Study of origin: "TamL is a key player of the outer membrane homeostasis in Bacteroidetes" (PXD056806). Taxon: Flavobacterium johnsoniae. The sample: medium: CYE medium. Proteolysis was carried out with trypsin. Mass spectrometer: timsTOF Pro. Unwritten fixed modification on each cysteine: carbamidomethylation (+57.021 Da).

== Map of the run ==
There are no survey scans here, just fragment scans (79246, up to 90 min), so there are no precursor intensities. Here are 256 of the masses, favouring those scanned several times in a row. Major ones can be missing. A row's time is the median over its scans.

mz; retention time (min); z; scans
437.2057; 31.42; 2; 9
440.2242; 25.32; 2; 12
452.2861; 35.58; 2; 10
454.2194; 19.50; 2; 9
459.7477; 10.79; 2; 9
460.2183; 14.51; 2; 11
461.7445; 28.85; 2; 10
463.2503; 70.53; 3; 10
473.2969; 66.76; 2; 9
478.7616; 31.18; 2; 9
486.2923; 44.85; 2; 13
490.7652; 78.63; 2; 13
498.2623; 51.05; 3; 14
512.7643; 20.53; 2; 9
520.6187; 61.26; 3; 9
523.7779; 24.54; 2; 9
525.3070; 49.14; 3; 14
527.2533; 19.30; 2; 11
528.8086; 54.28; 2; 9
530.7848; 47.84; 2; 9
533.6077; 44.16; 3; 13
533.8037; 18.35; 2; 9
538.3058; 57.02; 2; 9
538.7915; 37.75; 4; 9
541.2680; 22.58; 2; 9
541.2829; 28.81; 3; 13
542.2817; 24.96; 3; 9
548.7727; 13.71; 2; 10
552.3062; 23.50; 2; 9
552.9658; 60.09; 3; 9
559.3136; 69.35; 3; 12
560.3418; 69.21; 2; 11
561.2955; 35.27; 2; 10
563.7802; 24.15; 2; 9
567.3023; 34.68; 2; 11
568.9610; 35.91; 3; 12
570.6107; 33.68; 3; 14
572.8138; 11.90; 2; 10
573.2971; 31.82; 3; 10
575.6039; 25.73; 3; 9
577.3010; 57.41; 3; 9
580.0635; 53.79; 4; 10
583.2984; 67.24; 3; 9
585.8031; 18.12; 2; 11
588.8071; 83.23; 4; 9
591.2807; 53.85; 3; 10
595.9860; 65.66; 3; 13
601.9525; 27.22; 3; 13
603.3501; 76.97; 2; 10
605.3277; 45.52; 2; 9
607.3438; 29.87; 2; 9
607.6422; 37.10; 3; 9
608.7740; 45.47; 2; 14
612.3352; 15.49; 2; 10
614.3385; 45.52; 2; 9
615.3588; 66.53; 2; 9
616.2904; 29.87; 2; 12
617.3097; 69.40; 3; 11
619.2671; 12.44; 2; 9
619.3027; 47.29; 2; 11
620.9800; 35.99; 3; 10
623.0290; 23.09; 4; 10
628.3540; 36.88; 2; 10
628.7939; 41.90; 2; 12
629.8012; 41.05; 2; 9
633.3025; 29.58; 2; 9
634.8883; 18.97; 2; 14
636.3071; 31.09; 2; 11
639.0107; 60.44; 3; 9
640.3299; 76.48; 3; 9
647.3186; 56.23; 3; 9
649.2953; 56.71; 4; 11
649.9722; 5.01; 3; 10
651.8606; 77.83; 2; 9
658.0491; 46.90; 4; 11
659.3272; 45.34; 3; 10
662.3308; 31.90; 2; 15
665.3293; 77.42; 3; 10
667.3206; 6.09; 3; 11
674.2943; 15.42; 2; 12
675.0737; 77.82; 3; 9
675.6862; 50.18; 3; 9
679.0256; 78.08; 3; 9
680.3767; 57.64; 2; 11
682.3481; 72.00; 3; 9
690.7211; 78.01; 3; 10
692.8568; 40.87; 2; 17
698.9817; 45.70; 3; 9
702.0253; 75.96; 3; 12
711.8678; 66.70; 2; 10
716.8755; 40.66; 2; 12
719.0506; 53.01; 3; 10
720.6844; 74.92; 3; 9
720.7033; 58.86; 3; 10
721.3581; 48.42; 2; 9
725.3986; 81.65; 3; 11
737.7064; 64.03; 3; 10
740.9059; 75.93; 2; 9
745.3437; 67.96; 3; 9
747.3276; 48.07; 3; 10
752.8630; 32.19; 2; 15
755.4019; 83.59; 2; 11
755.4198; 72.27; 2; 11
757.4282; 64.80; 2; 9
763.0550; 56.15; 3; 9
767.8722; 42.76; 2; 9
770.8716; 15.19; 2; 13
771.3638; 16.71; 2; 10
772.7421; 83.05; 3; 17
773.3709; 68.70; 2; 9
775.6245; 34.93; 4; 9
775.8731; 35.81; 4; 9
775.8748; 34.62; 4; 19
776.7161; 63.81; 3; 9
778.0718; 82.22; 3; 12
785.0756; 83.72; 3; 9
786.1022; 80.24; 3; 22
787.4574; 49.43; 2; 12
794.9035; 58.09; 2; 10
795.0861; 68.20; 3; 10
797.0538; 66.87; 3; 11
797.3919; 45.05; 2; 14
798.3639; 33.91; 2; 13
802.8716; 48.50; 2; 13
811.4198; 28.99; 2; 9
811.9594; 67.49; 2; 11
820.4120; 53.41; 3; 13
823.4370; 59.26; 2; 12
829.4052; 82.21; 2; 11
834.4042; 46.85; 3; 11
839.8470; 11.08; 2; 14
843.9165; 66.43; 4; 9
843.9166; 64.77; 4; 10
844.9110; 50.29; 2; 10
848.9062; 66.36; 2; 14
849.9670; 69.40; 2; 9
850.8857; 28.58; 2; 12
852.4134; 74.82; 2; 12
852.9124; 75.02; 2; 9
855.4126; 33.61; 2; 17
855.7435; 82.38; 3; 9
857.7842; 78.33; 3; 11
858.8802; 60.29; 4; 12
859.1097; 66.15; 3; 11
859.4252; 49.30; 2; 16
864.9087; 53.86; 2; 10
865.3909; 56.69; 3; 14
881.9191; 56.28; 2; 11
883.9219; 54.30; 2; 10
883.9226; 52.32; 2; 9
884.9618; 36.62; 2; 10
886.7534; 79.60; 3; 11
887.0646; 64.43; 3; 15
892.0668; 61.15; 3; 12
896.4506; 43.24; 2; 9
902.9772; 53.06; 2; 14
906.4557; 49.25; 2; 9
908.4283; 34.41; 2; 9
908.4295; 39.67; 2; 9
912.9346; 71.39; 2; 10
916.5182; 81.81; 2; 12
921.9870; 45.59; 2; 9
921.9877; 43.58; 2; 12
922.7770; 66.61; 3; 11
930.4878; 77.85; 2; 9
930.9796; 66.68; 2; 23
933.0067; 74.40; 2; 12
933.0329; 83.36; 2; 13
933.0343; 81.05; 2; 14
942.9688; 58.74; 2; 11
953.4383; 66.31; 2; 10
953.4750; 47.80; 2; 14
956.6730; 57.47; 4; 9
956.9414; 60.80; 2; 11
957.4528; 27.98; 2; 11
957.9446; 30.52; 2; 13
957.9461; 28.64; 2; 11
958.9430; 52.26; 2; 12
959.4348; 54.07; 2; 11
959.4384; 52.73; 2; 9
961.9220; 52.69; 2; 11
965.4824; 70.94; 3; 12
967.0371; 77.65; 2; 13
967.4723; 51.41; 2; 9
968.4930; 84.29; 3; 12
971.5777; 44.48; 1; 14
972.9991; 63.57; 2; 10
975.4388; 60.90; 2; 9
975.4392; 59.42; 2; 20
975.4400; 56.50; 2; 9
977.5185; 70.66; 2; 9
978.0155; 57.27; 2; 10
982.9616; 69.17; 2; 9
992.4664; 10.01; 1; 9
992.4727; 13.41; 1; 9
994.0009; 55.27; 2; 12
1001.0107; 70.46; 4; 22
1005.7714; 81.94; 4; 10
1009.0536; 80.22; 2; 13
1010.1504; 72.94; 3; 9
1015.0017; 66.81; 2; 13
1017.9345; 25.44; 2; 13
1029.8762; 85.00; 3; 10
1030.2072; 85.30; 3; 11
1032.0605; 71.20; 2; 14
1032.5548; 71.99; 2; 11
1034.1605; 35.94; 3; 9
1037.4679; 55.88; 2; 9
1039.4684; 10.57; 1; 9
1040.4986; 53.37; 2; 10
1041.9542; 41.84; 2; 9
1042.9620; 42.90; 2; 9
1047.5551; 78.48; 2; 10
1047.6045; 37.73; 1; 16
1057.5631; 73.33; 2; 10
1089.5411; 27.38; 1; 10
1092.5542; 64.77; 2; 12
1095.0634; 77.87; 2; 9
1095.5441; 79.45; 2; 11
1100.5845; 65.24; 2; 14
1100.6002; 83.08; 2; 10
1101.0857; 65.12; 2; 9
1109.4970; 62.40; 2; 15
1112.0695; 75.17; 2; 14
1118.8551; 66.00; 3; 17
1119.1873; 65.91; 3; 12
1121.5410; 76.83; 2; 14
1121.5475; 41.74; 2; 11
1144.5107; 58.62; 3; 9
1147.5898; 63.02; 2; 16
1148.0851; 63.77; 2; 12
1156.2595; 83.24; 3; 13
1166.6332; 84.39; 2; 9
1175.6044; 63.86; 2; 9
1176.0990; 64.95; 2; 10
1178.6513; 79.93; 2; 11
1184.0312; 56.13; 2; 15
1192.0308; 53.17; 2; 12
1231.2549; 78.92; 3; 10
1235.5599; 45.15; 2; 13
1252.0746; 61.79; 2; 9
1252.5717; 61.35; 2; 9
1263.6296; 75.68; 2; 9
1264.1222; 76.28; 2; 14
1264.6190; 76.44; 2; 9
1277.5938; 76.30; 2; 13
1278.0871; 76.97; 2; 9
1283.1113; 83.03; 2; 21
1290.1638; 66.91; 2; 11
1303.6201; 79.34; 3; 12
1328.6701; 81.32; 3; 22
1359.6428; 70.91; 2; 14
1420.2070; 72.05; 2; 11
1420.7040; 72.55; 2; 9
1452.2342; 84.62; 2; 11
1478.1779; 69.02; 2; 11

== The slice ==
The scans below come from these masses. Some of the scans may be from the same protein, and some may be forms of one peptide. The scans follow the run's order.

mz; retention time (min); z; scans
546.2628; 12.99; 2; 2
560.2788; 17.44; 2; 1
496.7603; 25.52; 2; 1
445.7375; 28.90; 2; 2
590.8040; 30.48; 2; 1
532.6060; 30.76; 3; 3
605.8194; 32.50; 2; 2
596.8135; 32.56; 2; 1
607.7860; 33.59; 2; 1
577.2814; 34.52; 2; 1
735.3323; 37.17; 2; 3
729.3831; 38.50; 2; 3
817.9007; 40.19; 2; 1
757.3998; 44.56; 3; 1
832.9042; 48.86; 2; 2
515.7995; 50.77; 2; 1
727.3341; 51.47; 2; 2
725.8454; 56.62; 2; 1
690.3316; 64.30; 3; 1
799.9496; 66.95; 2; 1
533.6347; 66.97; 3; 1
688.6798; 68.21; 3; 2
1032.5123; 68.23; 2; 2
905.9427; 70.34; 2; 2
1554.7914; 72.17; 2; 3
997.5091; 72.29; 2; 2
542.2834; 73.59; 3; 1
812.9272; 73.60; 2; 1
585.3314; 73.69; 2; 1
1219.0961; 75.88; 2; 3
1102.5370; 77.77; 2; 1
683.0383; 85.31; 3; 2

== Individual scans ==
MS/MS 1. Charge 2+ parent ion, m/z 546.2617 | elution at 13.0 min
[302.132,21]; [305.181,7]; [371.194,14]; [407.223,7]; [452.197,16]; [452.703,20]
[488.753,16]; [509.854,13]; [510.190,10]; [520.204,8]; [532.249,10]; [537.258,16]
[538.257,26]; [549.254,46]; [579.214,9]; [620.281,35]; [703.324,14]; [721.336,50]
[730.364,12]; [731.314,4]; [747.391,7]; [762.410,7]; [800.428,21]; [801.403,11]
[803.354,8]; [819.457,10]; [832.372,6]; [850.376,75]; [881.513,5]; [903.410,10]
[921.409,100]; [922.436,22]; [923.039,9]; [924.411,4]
Candidates, best first:
* GIAETADEASK [99%]
From: Carbamoyl-phosphate synthase large subunit (SAMN05444388_10380, A0A1M7DXS4)
Peaks accounted for: 302.132 is y6-17(2+), 305.181 is y3, 371.194 is b4, 452.703 is y9-17(2+), 537.258 is parent-18(2+), 549.254 is y5, 620.281 is y6, 703.324 is y7-18, 721.336 is y7, 832.372 is y8-18, 850.376 is y8, 903.410 is y9-18, 921.409 is y9

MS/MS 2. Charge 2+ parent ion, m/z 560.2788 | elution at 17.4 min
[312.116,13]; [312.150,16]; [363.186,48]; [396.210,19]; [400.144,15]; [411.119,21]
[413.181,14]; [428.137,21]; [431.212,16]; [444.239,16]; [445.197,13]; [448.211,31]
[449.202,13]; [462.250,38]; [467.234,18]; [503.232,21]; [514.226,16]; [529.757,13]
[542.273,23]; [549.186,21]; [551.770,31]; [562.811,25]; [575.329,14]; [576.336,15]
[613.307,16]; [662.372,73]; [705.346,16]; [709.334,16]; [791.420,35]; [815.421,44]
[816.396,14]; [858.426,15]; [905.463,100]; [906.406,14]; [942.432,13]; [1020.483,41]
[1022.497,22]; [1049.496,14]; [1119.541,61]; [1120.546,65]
Candidates, best first:
* VDNESIVTDK [99%]
From: Carbamoyl-phosphate synthase large subunit (SAMN05444388_10380, A0A1M7DXS4)
Peaks accounted for: 312.116 is b3-17, 363.186 is y3, 396.210 is y7(2+), 444.239 is y4-18, 462.250 is y4, 551.770 is parent-17(2+), 575.329 is y5, 662.372 is y6, 791.420 is y7, 858.426 is b8, 905.463 is y8, 1020.483 is y9

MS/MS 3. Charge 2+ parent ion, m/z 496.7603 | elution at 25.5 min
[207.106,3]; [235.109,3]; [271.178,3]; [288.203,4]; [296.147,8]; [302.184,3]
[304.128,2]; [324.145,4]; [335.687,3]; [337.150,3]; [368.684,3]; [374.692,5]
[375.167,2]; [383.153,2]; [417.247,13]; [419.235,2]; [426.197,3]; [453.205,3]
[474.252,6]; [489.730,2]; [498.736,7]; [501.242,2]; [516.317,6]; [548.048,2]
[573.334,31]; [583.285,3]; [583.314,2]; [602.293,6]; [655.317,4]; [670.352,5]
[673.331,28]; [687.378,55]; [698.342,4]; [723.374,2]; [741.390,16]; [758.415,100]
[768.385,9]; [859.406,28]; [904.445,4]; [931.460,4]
Candidates, best first:
* AYANGVELR [99%]
From: D-isomer specific 2-hydroxyacid dehydrogenase, NAD-binding (Fjoh_2461, A5FH27)
Peaks accounted for: 235.109 is b2, 271.178 is y2-17, 288.203 is y2, 417.247 is y3, 516.317 is y4, 573.334 is y5, 670.352 is y6-17, 687.378 is y6, 741.390 is y7-17, 758.415 is y7, 904.445 is y8-17

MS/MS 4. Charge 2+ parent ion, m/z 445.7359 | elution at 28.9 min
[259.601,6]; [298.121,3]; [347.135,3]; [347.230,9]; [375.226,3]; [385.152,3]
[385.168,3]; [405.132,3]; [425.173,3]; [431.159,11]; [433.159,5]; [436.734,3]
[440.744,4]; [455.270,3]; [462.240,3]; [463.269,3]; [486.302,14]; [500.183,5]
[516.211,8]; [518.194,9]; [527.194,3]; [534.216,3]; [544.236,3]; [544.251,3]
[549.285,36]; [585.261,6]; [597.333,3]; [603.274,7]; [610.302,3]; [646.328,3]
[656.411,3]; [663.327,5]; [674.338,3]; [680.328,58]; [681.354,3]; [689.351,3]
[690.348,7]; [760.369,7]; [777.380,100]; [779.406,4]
Candidates, best first:
* IPMSDSLK [95%]
From: Lipocalin-like domain-containing protein (SAMN05444388_110153, A0A1M5SW54)
Peaks accounted for: 347.230 is y3, 431.159 is int(PMSD), 436.734 is parent-18(2+), 518.194 is int(PMSDS), 544.251 is b5, 549.285 is y5, 680.328 is y6, 760.369 is y7-17, 777.380 is y7

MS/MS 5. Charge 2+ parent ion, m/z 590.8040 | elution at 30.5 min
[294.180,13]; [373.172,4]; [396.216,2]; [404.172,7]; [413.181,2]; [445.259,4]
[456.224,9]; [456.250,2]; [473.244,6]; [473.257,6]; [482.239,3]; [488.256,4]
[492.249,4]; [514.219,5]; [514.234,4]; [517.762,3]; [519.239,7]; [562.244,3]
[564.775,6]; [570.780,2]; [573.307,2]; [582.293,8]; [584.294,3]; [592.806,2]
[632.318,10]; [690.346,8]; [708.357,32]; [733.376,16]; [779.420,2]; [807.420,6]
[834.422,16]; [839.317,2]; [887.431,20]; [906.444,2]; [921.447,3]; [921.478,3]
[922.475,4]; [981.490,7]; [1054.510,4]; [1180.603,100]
Candidates, best first:
* KMNVPTTDFK [99%]
From: DUF541 domain-containing protein (SAMN05444388_11433, A0A1M6XYU0)
Peaks accounted for: 294.180 is y2, 445.259 is a4, 456.224 is b4-17, 473.257 is b4, 492.249 is y4-18, 517.762 is b9(2+), 582.293 is parent-17(2+), 690.346 is y6-18, 708.357 is y6, 807.420 is y7, 887.431 is b8, 921.478 is y8, 1180.603 is parent
Looks chimeric with: EAFTTIENEK (2+), giving 519.239 is y4, 733.376 is y6, 834.422 is y7, 981.490 is y8

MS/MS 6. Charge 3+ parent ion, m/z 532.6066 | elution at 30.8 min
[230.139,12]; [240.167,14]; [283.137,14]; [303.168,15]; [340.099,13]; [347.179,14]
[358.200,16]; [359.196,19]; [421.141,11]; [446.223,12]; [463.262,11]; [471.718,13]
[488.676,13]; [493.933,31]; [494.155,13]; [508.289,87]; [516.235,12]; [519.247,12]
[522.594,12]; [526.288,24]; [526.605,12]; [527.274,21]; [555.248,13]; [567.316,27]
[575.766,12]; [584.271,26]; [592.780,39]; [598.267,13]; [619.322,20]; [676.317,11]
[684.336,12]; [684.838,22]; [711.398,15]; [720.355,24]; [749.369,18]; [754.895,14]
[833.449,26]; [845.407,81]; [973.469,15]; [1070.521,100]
Candidates, best first:
* QVALNPQYDYEKK [99%]
From: DUF541 domain-containing protein (SAMN05444388_11433, A0A1M6XYU0)
Peaks accounted for: 508.289 is b5-18, 526.288 is b5, 526.605 is parent-18(3+), 567.316 is y4, 584.271 is y9-17(2+), 592.780 is y9(2+), 676.317 is y11-17(2+), 684.838 is y11(2+), 845.407 is y6, 973.469 is y7, 1070.521 is y8

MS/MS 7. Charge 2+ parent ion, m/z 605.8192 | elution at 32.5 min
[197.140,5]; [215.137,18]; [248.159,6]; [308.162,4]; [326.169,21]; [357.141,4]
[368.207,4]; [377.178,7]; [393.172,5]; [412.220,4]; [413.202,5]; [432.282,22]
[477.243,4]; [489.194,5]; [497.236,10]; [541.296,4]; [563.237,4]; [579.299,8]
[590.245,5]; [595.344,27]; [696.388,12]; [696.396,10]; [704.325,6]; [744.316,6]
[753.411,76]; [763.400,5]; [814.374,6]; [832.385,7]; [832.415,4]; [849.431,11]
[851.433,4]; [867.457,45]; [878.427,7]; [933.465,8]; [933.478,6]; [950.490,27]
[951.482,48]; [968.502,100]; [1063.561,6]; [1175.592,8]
Candidates, best first:
* EITNGTYALTK [99%]
From: Lipocalin-like domain-containing protein (SAMN05444388_110153, A0A1M5SW54)
Peaks accounted for: 215.137 is a2, 248.159 is y2, 326.169 is b3-18, 368.207 is y7-18(2+), 432.282 is y4, 497.236 is b5-18, 541.296 is y10(2+), 595.344 is y5, 696.396 is y6, 753.411 is y7, 832.385 is b8-18, 867.457 is y8, 950.490 is y9-18, 951.482 is y9-17, 968.502 is y9

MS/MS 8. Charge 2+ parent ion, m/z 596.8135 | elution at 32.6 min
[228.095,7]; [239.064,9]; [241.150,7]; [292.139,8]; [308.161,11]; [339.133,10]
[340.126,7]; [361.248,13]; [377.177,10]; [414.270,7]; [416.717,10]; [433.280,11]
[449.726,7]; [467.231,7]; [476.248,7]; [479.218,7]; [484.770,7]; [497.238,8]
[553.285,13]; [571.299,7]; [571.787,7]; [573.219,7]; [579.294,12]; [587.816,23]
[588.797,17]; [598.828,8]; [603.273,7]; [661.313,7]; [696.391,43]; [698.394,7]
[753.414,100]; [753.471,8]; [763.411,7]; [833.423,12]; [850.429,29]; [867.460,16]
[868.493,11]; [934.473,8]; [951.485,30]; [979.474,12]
Candidates, best first:
* E[Dehydrated]ITNGTYALTK [20%]
* EIT[Dehydrated]NGTYALTK [15%]
From: Lipocalin-like domain-containing protein (SAMN05444388_110153, A0A1M5SW54), if the peptide is right
Peaks accounted for under the best match: 308.161 is b3-18, 361.248 is y3, 414.270 is y4-18, 476.248 is y9-17(2+), 479.218 is b5-18, 497.238 is b5, 587.816 is parent-18(2+), 696.391 is y6, 753.414 is y7, 850.429 is y8-17, 867.460 is y8, 951.485 is y9-17

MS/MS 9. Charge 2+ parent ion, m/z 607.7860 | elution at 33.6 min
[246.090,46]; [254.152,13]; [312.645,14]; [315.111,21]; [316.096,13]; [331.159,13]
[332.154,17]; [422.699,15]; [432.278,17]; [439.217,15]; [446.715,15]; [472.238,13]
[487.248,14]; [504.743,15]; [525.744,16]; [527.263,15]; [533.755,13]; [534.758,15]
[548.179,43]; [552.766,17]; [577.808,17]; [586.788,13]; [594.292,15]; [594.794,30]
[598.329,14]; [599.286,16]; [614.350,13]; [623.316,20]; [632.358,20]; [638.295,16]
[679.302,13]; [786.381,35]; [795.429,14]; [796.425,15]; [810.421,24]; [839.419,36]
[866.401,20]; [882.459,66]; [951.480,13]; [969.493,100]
Candidates, best first:
* MNSSYAEALTK [99%]
From: Hydrophobic/amphiphilic exporter-1, HAE1 family/multidrug efflux pump (SAMN05444388_11042, A0A1M5SLD0)
Peaks accounted for: 246.090 is b2, 315.111 is b3-18, 316.096 is b3-17, 432.278 is y4, 533.755 is y10-17(2+), 599.286 is parent-17(2+), 614.350 is y6-18, 632.358 is y6, 795.429 is y7, 882.459 is y8, 951.480 is y9-18, 969.493 is y9

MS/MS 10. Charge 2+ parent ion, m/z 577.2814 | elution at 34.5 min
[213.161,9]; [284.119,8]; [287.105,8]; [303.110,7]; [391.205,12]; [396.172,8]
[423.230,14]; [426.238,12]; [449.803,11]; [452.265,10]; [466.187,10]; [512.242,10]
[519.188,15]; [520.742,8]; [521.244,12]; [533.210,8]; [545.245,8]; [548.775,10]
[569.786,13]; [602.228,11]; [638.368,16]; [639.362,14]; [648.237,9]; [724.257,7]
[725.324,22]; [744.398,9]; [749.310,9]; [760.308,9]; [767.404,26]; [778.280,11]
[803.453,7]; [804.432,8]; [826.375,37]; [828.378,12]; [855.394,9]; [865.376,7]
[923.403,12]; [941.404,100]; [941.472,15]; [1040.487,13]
Candidates, best first:
* LVDTCAAEFK [99%]
From: Carbamoyl-phosphate synthase large subunit (SAMN05444388_10380, A0A1M7DXS4)
Peaks accounted for: 213.161 is b2, 423.230 is y3, 520.742 is y9(2+), 725.324 is y6, 826.375 is y7, 923.403 is y8-18, 941.404 is y8, 1040.487 is y9

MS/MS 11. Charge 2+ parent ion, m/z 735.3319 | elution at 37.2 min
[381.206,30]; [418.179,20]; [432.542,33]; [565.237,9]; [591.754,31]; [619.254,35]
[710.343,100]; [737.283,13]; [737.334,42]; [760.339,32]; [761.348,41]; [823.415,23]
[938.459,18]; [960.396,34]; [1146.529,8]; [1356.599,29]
Candidates, best first:
* GGVGM[Oxidation]DNIDVDYAK [90%]
From: D-isomer specific 2-hydroxyacid dehydrogenase, NAD-binding (Fjoh_2461, A5FH27)
Peaks accounted for: 418.179 is b5, 591.754 is y10-17(2+), 710.343 is y6, 760.339 is b8, 823.415 is y7

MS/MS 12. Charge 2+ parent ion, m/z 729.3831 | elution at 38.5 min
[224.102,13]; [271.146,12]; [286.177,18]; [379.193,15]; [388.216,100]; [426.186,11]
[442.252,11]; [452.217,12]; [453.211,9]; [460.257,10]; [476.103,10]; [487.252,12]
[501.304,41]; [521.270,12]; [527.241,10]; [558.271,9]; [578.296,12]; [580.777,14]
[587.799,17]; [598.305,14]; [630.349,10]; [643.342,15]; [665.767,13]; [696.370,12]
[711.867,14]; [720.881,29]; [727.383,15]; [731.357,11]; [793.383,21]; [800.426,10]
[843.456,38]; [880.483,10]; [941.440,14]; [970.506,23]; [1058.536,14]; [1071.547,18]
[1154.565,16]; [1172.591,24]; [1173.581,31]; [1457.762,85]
Candidates, best first:
* TALNSQNVELPSGK [99%]
From: Hydrophobic/amphiphilic exporter-1, HAE1 family/multidrug efflux pump (SAMN05444388_11042, A0A1M5SLD0)
Peaks accounted for: 286.177 is b3, 388.216 is y4, 487.252 is b5, 501.304 is y5, 521.270 is y10-17(2+), 630.349 is y6, 643.342 is y12(2+), 843.456 is y8, 1172.591 is y11, 1457.762 is parent

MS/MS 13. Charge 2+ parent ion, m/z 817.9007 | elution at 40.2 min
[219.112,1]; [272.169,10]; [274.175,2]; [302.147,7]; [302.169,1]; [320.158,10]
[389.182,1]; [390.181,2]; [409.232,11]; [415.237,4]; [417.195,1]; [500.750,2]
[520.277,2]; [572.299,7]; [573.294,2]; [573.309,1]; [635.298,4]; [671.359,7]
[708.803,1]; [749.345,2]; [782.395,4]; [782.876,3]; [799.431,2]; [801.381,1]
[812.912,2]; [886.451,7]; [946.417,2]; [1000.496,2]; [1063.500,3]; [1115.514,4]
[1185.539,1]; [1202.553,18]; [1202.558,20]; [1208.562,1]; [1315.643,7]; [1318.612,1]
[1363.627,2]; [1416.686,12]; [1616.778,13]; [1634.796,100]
Candidates, best first:
* AFTISDNSQVYHPR [99%]
From: DUF541 domain-containing protein (SAMN05444388_11433, A0A1M6XYU0)
Peaks accounted for: 219.112 is b2, 272.169 is y2, 302.147 is b3-18, 302.169 is int(TIS), 320.158 is b3, 409.232 is y3, 415.237 is b4-18, 417.195 is int(TISD), 500.750 is y8(2+), 520.277 is b5, 572.299 is y4, 635.298 is b6, 671.359 is y5, 749.345 is b7, 782.395 is y13(2+), 799.431 is y6, 886.451 is y7, 946.417 is b9-18, 1000.496 is y8, 1063.500 is b10, 1115.514 is y9, 1185.539 is y10-17, 1202.553 is y10, 1208.562 is b11-18, 1315.643 is y11, 1363.627 is b12, 1416.686 is y12, 1634.796 is parent

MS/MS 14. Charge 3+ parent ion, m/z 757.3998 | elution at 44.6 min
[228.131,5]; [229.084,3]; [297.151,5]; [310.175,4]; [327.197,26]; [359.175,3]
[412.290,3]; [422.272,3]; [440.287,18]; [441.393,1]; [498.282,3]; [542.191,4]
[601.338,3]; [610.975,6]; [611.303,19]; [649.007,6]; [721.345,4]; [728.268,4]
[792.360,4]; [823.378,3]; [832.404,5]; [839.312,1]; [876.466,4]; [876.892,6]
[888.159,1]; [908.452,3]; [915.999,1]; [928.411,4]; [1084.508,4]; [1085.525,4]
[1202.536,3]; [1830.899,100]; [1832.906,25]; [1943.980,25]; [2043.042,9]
Candidates, best first:
* LNVIPAGADTSIQKDSEEARR [60%]
From: OmpA-OmpF porin, OOP family (SAMN05444388_10859, A0A1M5R9S3), if the peptide is right
Peaks accounted for: 228.131 is b2, 310.175 is b3-17, 327.197 is b3, 412.290 is a4, 422.272 is b4-18, 440.287 is b4, 823.378 is y15-17(2+), 1830.899 is y17, 1943.980 is y18, 2043.042 is y19

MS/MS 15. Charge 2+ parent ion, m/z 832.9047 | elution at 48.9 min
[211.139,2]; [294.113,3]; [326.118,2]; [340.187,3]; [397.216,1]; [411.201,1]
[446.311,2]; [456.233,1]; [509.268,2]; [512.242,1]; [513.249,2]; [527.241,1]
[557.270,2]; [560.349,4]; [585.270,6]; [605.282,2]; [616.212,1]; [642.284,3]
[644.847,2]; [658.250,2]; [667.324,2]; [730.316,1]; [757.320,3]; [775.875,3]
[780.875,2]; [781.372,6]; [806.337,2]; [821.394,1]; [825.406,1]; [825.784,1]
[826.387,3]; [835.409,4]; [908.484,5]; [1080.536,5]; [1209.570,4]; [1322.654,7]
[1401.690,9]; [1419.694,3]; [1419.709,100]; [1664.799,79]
Candidates, best first:
* NMPLEGDSNFDGLKK [99%]
From: D-isomer specific 2-hydroxyacid dehydrogenase, NAD-binding (Fjoh_2461, A5FH27)
Peaks accounted for: 326.118 is b3-17, 340.187 is int(PLE), 456.233 is b4, 557.270 is a5, 560.349 is y5, 585.270 is b5, 605.282 is y11(2+), 642.284 is b6, 757.320 is b7, 775.875 is y14(2+), 908.484 is y8, 1080.536 is y10, 1209.570 is y11, 1322.654 is y12, 1401.690 is y13-18, 1419.709 is y13, 1664.799 is parent

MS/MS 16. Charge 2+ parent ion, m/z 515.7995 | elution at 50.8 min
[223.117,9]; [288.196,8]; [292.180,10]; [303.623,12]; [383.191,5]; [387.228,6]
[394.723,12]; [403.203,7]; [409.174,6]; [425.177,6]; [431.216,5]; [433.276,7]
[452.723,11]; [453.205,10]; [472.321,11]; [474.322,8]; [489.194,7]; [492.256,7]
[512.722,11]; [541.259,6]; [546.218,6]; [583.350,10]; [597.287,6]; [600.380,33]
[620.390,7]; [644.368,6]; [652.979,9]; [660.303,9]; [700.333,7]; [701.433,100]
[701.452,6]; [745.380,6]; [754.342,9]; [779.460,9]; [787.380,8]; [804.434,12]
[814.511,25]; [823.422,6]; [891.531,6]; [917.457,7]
Candidates, best first:
* SEITQLALR [99%]
From: TraB/GumN family protein (SAMN05444388_10698, A0A1M5PXR3)
Peaks accounted for: 292.180 is y5-17(2+), 431.216 is b4, 472.321 is y4, 541.259 is b5-18, 583.350 is y5-17, 600.380 is y5, 701.433 is y6, 814.511 is y7

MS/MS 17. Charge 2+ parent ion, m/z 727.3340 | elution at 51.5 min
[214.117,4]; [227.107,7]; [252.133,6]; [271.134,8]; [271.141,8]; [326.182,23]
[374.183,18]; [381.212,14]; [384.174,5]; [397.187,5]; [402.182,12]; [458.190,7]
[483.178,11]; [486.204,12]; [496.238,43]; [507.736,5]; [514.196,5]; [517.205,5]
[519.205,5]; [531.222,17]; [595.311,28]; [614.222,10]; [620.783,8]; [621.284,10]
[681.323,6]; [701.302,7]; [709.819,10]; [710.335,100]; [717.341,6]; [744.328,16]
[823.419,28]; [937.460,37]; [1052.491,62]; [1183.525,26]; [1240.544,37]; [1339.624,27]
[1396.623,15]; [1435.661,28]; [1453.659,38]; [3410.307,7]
Relative to scan 11, this peptide measures about 16.00 Da lighter. The peaks in common include scan 11's y6 and y7. Shifted by that mass: that scan's b5 to 402.182, b8 to 744.328.
Candidates, best first:
* GGVGMDNIDVDYAK [99%]
From: D-isomer specific 2-hydroxyacid dehydrogenase, NAD-binding (Fjoh_2461, A5FH27)
Peaks accounted for: 214.117 is b3, 271.141 is b4, 374.183 is a5, 381.212 is y3, 384.174 is b5-18, 402.182 is b5, 458.190 is int(DNID), 496.238 is y4, 517.205 is b6, 595.311 is y5, 614.222 is b7-17, 620.783 is y11(2+), 621.284 is y11(2+) M+1, 710.335 is y6, 744.328 is b8, 823.419 is y7, 937.460 is y8, 1052.491 is y9, 1183.525 is y10, 1240.544 is y11, 1339.624 is y12, 1396.623 is y13, 1453.659 is parent

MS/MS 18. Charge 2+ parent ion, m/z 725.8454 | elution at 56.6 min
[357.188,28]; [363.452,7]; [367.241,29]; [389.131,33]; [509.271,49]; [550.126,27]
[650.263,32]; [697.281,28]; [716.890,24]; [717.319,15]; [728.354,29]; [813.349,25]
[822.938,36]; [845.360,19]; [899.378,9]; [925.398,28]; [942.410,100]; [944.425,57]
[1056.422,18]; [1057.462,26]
Candidates, best first:
* [Gln->pyro-Glu]-QVALNPQYDYEK [90%]
From: DUF541 domain-containing protein (SAMN05444388_11433, A0A1M6XYU0)
Peaks accounted for: 509.271 is b5, 717.319 is y5, 845.360 is y6, 925.398 is y7-17, 942.410 is y7

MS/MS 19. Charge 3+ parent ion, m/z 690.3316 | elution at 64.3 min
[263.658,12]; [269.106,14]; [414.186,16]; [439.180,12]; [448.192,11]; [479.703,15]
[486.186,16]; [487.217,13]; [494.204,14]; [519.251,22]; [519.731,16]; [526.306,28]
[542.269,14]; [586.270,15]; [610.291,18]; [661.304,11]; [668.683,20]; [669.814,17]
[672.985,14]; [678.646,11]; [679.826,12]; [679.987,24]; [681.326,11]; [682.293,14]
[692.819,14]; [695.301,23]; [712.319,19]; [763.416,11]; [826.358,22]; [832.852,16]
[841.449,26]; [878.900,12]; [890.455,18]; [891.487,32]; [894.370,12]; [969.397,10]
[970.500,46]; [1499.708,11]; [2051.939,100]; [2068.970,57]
Candidates, best first:
* QLAHMMNCLESEVHTLR [90%]
From: Carbamoyl-phosphate synthase large subunit (SAMN05444388_10380, A0A1M7DXS4)
Peaks accounted for: 263.658 is y4(2+), 526.306 is y4, 586.270 is y14(3+), 695.301 is b6-17, 712.319 is b6, 826.358 is b7, 841.449 is y7, 878.900 is y14(2+), 970.500 is y8, 2068.970 is parent

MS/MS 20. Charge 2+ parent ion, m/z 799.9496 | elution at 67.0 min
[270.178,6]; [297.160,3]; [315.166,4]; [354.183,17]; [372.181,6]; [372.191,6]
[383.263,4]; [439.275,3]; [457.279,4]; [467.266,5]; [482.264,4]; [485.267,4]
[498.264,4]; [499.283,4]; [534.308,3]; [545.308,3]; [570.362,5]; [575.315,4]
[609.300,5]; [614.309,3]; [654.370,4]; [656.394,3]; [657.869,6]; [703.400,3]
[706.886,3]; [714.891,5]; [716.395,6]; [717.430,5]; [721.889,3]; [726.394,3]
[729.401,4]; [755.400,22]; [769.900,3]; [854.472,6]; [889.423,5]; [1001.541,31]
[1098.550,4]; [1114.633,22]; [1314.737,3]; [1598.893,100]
Candidates, best first:
* AVNSLLFVTHQLEK [99%]
From: Antitoxin SocA-like Panacea domain-containing protein (Fjoh_3615, A5FDU0)
Peaks accounted for: 315.166 is int(NSL), 354.183 is b4-18, 372.191 is b4, 467.266 is b5-18, 485.267 is b5, 499.283 is y4-18, 657.869 is y11(2+), 714.891 is y12(2+), 755.400 is y6, 854.472 is y7, 1001.541 is y8, 1114.633 is y9, 1314.737 is y11, 1598.893 is parent

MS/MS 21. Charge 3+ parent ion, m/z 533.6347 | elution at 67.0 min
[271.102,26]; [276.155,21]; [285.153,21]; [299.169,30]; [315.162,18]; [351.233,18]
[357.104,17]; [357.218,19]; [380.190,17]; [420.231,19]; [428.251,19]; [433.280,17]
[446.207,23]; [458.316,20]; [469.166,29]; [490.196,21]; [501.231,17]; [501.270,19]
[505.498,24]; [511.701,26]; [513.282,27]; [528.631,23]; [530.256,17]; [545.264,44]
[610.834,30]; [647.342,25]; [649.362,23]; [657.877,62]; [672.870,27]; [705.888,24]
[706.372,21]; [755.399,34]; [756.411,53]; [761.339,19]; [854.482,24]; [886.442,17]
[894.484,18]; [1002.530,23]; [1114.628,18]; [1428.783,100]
The same neutral mass as scan 20, in a different charge state and at about the same time. The peaks in common include that scan's y6, y7, y9 and y11(2+).
Candidates, best first:
* AVNSLLFVTHQLEK [99%]
From: Antitoxin SocA-like Panacea domain-containing protein (Fjoh_3615, A5FDU0)
Peaks accounted for: 276.155 is y2, 285.153 is b3, 428.251 is int(NSLL), 501.270 is y8(2+), 649.362 is y11-17(2+), 657.877 is y11(2+), 705.888 is y12-18(2+), 706.372 is y12-17(2+), 755.399 is y6, 854.482 is y7, 1114.628 is y9, 1428.783 is y12

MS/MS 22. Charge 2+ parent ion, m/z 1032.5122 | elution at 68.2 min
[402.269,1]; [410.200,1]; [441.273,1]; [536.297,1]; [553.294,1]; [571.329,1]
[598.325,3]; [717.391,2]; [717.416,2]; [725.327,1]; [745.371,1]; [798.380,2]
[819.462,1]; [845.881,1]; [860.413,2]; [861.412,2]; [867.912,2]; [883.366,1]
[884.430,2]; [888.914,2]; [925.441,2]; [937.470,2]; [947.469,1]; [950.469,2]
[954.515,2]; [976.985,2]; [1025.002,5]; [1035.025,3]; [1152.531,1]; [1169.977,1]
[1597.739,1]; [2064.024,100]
Candidates, best first:
* IGQGIEFDYSCVHGVLAAK [90%]
From: Carbamoyl-phosphate synthase large subunit (SAMN05444388_10380, A0A1M7DXS4)
Peaks accounted for: 402.269 is y4, 598.325 is b6, 798.380 is y14(2+), 860.413 is b8, 947.469 is y17(2+), 950.469 is b18-18(2+), 954.515 is y9, 2064.024 is parent

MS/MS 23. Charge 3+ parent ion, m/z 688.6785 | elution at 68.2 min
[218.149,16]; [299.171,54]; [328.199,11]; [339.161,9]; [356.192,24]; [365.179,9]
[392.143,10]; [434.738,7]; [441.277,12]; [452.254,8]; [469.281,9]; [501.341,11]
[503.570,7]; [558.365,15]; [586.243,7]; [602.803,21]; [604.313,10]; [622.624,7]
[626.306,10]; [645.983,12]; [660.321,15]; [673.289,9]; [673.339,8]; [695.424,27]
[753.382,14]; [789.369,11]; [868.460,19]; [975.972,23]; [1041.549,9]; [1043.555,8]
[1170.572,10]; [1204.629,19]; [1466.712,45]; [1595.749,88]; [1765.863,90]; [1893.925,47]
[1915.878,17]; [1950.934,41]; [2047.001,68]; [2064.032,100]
Candidates, best first:
* IGQGIEFDYSCVHGVLAAK [99%]
From: Carbamoyl-phosphate synthase large subunit (SAMN05444388_10380, A0A1M7DXS4)
Peaks accounted for: 218.149 is y2, 299.171 is b3, 328.199 is a4, 339.161 is b4-17, 356.192 is b4, 392.143 is int(EFD), 452.254 is b5-17, 469.281 is b5, 501.341 is y5, 558.365 is y6, 602.803 is y11(2+), 660.321 is y12(2+), 695.424 is y7, 789.369 is y14-18(2+), 975.972 is y18(2+), 1041.549 is y10, 1204.629 is y11, 1466.712 is y13, 1595.749 is y14, 1765.863 is y16, 1893.925 is y17, 1950.934 is y18, 2064.032 is parent

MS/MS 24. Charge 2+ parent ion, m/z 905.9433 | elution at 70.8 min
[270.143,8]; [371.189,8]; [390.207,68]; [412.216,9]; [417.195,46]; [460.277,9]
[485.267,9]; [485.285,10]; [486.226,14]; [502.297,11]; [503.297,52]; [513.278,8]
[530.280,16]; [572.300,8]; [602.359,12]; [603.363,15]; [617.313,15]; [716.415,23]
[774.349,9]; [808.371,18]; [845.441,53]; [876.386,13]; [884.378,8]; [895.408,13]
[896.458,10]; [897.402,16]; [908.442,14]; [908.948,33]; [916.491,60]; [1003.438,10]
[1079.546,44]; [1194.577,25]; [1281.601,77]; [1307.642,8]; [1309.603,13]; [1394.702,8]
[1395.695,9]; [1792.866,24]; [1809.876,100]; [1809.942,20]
Candidates, best first:
* SSLELSDYAENVISQR [99%]
From: Hydrophobic/amphiphilic exporter-1, HAE1 family/multidrug efflux pump (SAMN05444388_11042, A0A1M5SLD0)
Peaks accounted for: 270.143 is b3-18, 390.207 is y3, 417.195 is b4, 485.285 is y4-18, 503.297 is y4, 530.280 is b5, 602.359 is y5, 617.313 is b6, 716.415 is y6, 845.441 is y7, 895.408 is b8, 916.491 is y8, 1079.546 is y9, 1194.577 is y10, 1281.601 is y11, 1394.702 is y12, 1395.695 is y12 M+1

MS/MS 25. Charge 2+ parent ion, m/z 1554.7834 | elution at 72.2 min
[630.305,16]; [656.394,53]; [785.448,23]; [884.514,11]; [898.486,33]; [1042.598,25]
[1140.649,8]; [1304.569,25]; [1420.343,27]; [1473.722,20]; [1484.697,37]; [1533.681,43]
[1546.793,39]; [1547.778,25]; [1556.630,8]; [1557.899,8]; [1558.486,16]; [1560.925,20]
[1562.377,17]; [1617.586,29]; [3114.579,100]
Candidates, best first:
* SLVIKDEVGTPYPCESTITSDQLILDSK [60%]
From: Lipocalin-like domain-containing protein (SAMN05444388_110153, A0A1M5SW54), if the peptide is right
Peaks accounted for: 656.394 is b6, 785.448 is b7, 884.514 is b8, 1042.598 is b10

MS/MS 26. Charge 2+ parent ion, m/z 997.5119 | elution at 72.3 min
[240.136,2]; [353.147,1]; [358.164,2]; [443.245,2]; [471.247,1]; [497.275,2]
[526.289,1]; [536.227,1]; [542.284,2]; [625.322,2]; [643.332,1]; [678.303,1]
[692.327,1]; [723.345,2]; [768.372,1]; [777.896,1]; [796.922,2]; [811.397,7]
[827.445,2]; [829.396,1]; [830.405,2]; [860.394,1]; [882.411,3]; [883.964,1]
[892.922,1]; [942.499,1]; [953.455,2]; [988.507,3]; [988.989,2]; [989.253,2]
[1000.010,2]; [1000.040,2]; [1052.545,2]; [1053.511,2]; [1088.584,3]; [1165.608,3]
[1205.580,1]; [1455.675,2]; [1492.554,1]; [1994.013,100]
Candidates, best first:
* EVEIATWLVKDGDYVEK [90%]
From: Dihydrolipoyllysine-residue succinyltransferase component of 2-oxoglutarate dehydrogenase complex (Fjoh_1255, A5FKI1)
Peaks accounted for: 358.164 is b3, 471.247 is b4, 542.284 is b5, 625.322 is b6-18, 643.332 is b6, 692.327 is y6-18, 811.397 is b7-18, 829.396 is b7, 942.499 is b8, 953.455 is y8, 988.507 is parent-18(2+), 988.989 is parent-17(2+), 1052.545 is y9, 1165.608 is y10, 1994.013 is parent

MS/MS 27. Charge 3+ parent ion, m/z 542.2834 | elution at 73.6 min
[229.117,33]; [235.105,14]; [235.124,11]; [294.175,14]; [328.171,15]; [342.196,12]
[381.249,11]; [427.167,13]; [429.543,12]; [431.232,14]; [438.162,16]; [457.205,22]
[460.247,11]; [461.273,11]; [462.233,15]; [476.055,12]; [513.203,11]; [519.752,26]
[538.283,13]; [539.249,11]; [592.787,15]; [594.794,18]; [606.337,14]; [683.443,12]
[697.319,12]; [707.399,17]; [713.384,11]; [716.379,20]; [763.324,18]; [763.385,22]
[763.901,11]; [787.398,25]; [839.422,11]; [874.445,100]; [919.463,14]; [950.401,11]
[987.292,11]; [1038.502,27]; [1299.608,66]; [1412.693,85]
Candidates, best first:
* VLIDFYSAHLDGFK [99%]
From: DNA repair protein RecO (recO, A5FM31)
Peaks accounted for: 229.117 is int(ID), 294.175 is y2, 539.249 is int(IDFY), 592.787 is y10(2+), 716.379 is y6, 763.385 is y13(2+), 787.398 is y7, 874.445 is y8, 1299.608 is y11, 1412.693 is y12

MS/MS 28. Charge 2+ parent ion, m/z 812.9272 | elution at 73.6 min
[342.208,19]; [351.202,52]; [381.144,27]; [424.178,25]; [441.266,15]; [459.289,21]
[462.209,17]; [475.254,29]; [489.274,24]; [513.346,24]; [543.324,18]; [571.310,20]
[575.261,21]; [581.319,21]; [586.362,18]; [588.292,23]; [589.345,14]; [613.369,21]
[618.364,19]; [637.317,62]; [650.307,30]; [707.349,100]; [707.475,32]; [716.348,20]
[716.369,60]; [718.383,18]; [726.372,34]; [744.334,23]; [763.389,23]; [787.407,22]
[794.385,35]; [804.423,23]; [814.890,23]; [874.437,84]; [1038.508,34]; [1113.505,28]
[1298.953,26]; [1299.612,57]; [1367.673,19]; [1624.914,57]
Same neutral mass as scan 27, at another charge and at about the same time. The peaks in common include that scan's y6, y7, y8, y11 and y13(2+).
Candidates, best first:
* VLIDFYSAHLDGFK [99%]
From: DNA repair protein RecO (recO, A5FM31)
Peaks accounted for: 351.202 is y3, 441.266 is b4, 571.310 is b10-18(2+), 650.307 is y11(2+), 716.369 is y6, 763.389 is y13(2+), 787.407 is y7, 804.423 is parent-17(2+), 874.437 is y8, 1299.612 is y11

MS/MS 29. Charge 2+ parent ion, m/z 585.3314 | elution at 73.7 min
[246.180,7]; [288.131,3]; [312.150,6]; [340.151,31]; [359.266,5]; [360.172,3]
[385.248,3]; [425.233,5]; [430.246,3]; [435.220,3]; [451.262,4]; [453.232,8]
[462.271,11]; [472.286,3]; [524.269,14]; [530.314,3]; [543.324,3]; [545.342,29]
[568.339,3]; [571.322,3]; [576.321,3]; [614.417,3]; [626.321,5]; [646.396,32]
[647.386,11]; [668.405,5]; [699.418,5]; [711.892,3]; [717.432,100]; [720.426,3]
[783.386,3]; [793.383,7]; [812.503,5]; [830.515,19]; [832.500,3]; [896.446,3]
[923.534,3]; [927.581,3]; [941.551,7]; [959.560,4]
Candidates, best first:
* [Glu->pyro-Glu]-EVEIATWLVK [75%]
From: Dihydrolipoyllysine-residue succinyltransferase component of 2-oxoglutarate dehydrogenase complex (Fjoh_1255, A5FKI1), if the peptide is right
Peaks accounted for: 246.180 is y2, 312.150 is a3, 340.151 is b3, 359.266 is y3, 435.220 is b4-18, 453.232 is b4, 524.269 is b5, 545.342 is y4, 576.321 is parent-18(2+), 646.396 is y5, 699.418 is y6-18, 717.432 is y6, 793.383 is b7-18, 812.503 is y7-18, 830.515 is y7, 941.551 is y8-18, 959.560 is y8

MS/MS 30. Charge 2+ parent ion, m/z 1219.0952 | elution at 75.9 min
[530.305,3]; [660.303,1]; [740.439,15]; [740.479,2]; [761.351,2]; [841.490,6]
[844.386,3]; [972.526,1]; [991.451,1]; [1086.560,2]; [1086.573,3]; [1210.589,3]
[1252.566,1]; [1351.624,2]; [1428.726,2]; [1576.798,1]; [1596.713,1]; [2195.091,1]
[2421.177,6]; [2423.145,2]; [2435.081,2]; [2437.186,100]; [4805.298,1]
Candidates, best first:
* NETAMLTTFNEVNMTPINQIR [90%]
From: Dihydrolipoyllysine-residue succinyltransferase component of 2-oxoglutarate dehydrogenase complex (Fjoh_1255, A5FKI1)
Peaks accounted for: 530.305 is y4, 660.303 is b6, 740.439 is y6, 761.351 is b7, 841.490 is y7, 844.386 is b8-18, 972.526 is y8, 991.451 is b9-18, 1086.573 is y9, 1210.589 is parent-17(2+), 1252.566 is b11, 1351.624 is b12, 1428.726 is y12, 1596.713 is b14, 2437.186 is parent

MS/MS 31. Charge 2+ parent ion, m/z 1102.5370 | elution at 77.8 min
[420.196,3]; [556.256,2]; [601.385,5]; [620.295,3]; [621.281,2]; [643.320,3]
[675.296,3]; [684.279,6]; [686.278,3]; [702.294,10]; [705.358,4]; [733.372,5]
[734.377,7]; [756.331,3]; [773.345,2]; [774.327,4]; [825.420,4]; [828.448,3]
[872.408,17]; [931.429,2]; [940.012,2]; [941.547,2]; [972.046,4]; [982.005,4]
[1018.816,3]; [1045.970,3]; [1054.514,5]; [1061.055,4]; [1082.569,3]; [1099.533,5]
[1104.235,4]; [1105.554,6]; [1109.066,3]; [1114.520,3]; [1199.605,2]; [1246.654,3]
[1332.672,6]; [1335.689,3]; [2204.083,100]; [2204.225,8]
Candidates, best first:
* AEEGDTVAVGAVVCLIDTDAAK [90%]
From: Dihydrolipoyllysine-residue succinyltransferase component of 2-oxoglutarate dehydrogenase complex (Fjoh_1255, A5FKI1)
Peaks accounted for: 620.295 is y6, 684.279 is b7-18, 702.294 is b7, 733.372 is y7, 773.345 is b8, 828.448 is y8-18, 872.408 is b9, 1099.533 is b12, 1105.554 is y10, 1332.672 is y13, 2204.083 is parent

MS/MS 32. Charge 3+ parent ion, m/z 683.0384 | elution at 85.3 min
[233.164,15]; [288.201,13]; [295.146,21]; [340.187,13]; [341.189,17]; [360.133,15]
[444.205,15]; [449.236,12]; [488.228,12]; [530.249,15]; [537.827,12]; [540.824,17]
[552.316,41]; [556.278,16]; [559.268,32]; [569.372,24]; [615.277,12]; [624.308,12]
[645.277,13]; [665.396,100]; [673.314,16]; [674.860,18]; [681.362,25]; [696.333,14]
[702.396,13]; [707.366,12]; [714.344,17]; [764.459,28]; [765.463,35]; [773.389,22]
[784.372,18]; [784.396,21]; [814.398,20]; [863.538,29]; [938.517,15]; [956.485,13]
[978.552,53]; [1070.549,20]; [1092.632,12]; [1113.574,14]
Candidates, best first:
* ATPIENSTAAIDVVLTYLR [90%]
From: OmpA-OmpF porin, OOP family (SAMN05444388_10859, A0A1M5R9S3)
Peaks accounted for: 288.201 is y2, 340.187 is int(PIE), 444.205 is int(IENS), 552.316 is y4, 665.396 is y5, 696.333 is b7-17, 702.396 is y13-18(2+), 764.459 is y6, 814.398 is b8, 863.538 is y7, 956.485 is b10, 978.552 is y8

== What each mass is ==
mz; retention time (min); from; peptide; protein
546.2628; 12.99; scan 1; GIAETADEASK; Carbamoyl-phosphate synthase large subunit (A0A1M7DXS4)
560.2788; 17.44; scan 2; VDNESIVTDK; Carbamoyl-phosphate synthase large subunit (A0A1M7DXS4)
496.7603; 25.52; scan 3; AYANGVELR; D-isomer specific 2-hydroxyacid dehydrogenase, NAD-binding (A5FH27)
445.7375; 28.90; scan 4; IPMSDSLK; Lipocalin-like domain-containing protein (A0A1M5SW54)
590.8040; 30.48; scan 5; KMNVPTTDFK; DUF541 domain-containing protein (A0A1M6XYU0)
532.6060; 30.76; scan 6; QVALNPQYDYEKK; DUF541 domain-containing protein (A0A1M6XYU0)
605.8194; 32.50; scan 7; EITNGTYALTK; Lipocalin-like domain-containing protein (A0A1M5SW54)
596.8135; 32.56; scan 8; E[Dehydrated]ITNGTYALTK (only a guess); Lipocalin-like domain-containing protein (A0A1M5SW54), if the peptide is right
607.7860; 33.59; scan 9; MNSSYAEALTK; Hydrophobic/amphiphilic exporter-1, HAE1 family/multidrug efflux pump (A0A1M5SLD0)
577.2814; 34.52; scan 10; LVDTCAAEFK; Carbamoyl-phosphate synthase large subunit (A0A1M7DXS4)
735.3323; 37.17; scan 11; GGVGM[Oxidation]DNIDVDYAK; D-isomer specific 2-hydroxyacid dehydrogenase, NAD-binding (A5FH27)
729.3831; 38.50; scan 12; TALNSQNVELPSGK; Hydrophobic/amphiphilic exporter-1, HAE1 family/multidrug efflux pump (A0A1M5SLD0)
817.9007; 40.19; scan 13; AFTISDNSQVYHPR; DUF541 domain-containing protein (A0A1M6XYU0)
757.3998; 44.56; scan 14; LNVIPAGADTSIQKDSEEARR (uncertain); OmpA-OmpF porin, OOP family (A0A1M5R9S3), if the peptide is right
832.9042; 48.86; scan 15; NMPLEGDSNFDGLKK; D-isomer specific 2-hydroxyacid dehydrogenase, NAD-binding (A5FH27)
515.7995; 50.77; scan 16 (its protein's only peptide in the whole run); SEITQLALR; TraB/GumN family protein (A0A1M5PXR3) (rests on one peptide)
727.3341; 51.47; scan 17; GGVGMDNIDVDYAK; D-isomer specific 2-hydroxyacid dehydrogenase, NAD-binding (A5FH27)
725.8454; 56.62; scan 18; [Gln->pyro-Glu]-QVALNPQYDYEK; DUF541 domain-containing protein (A0A1M6XYU0)
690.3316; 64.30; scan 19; QLAHMMNCLESEVHTLR; Carbamoyl-phosphate synthase large subunit (A0A1M7DXS4)
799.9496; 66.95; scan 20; AVNSLLFVTHQLEK; Antitoxin SocA-like Panacea domain-containing protein (A5FDU0)
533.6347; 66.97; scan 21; AVNSLLFVTHQLEK; Antitoxin SocA-like Panacea domain-containing protein (A5FDU0)
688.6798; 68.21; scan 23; IGQGIEFDYSCVHGVLAAK; Carbamoyl-phosphate synthase large subunit (A0A1M7DXS4)
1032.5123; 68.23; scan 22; IGQGIEFDYSCVHGVLAAK; Carbamoyl-phosphate synthase large subunit (A0A1M7DXS4)
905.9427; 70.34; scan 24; SSLELSDYAENVISQR; Hydrophobic/amphiphilic exporter-1, HAE1 family/multidrug efflux pump (A0A1M5SLD0)
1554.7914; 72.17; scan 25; SLVIKDEVGTPYPCESTITSDQLILDSK (uncertain); Lipocalin-like domain-containing protein (A0A1M5SW54), if the peptide is right
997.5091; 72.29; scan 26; EVEIATWLVKDGDYVEK; Dihydrolipoyllysine-residue succinyltransferase component of 2-oxoglutarate dehydrogenase complex (A5FKI1)
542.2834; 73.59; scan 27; VLIDFYSAHLDGFK; recO
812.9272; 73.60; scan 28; VLIDFYSAHLDGFK; recO
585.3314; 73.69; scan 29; [Glu->pyro-Glu]-EVEIATWLVK (uncertain); Dihydrolipoyllysine-residue succinyltransferase component of 2-oxoglutarate dehydrogenase complex (A5FKI1), if the peptide is right
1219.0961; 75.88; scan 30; NETAMLTTFNEVNMTPINQIR; Dihydrolipoyllysine-residue succinyltransferase component of 2-oxoglutarate dehydrogenase complex (A5FKI1)
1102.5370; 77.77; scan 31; AEEGDTVAVGAVVCLIDTDAAK; Dihydrolipoyllysine-residue succinyltransferase component of 2-oxoglutarate dehydrogenase complex (A5FKI1)
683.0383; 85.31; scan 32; ATPIENSTAAIDVVLTYLR; OmpA-OmpF porin, OOP family (A0A1M5R9S3)

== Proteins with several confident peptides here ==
- Scans 1, 2, 10, 19, 22 and 23: 5 peptides of Carbamoyl-phosphate synthase large subunit (SAMN05444388_10380, A0A1M7DXS4). These scans cover residues 500-516, 527-536, 559-568, 581-599 and 702-712 of its 951 residues.
- Scans 3, 11, 15 and 17: 3 peptides of D-isomer specific 2-hydroxyacid dehydrogenase, NAD-binding (Fjoh_2461, A5FH27). These scans cover residues 71-84 and 122-145 of its 316 residues.
- Scans 4 and 7: 2 peptides of Lipocalin-like domain-containing protein (SAMN05444388_110153, A0A1M5SW54). These scans cover residues 61-68 and 92-102 of its 143 residues. Scans 8 and 25 may belong here too.
- Scans 5, 6, 13 and 18: 4 peptides of DUF541 domain-containing protein (SAMN05444388_11433, A0A1M6XYU0). These scans cover residues 75-84, 87-99 and 177-190 of its 229 residues.
- Scans 9, 12 and 24: 3 peptides of Hydrophobic/amphiphilic exporter-1, HAE1 family/multidrug efflux pump (SAMN05444388_11042, A0A1M5SLD0). These scans cover residues 150-165, 206-219 and 511-521 of its 1032 residues.
- Scans 26, 30 and 31: 3 peptides of Dihydrolipoyllysine-residue succinyltransferase component of 2-oxoglutarate dehydrogenase complex (Fjoh_1255, A5FKI1). These scans cover residues 16-32, 60-81 and 198-218 of its 415 residues. Scan 29 may belong here too.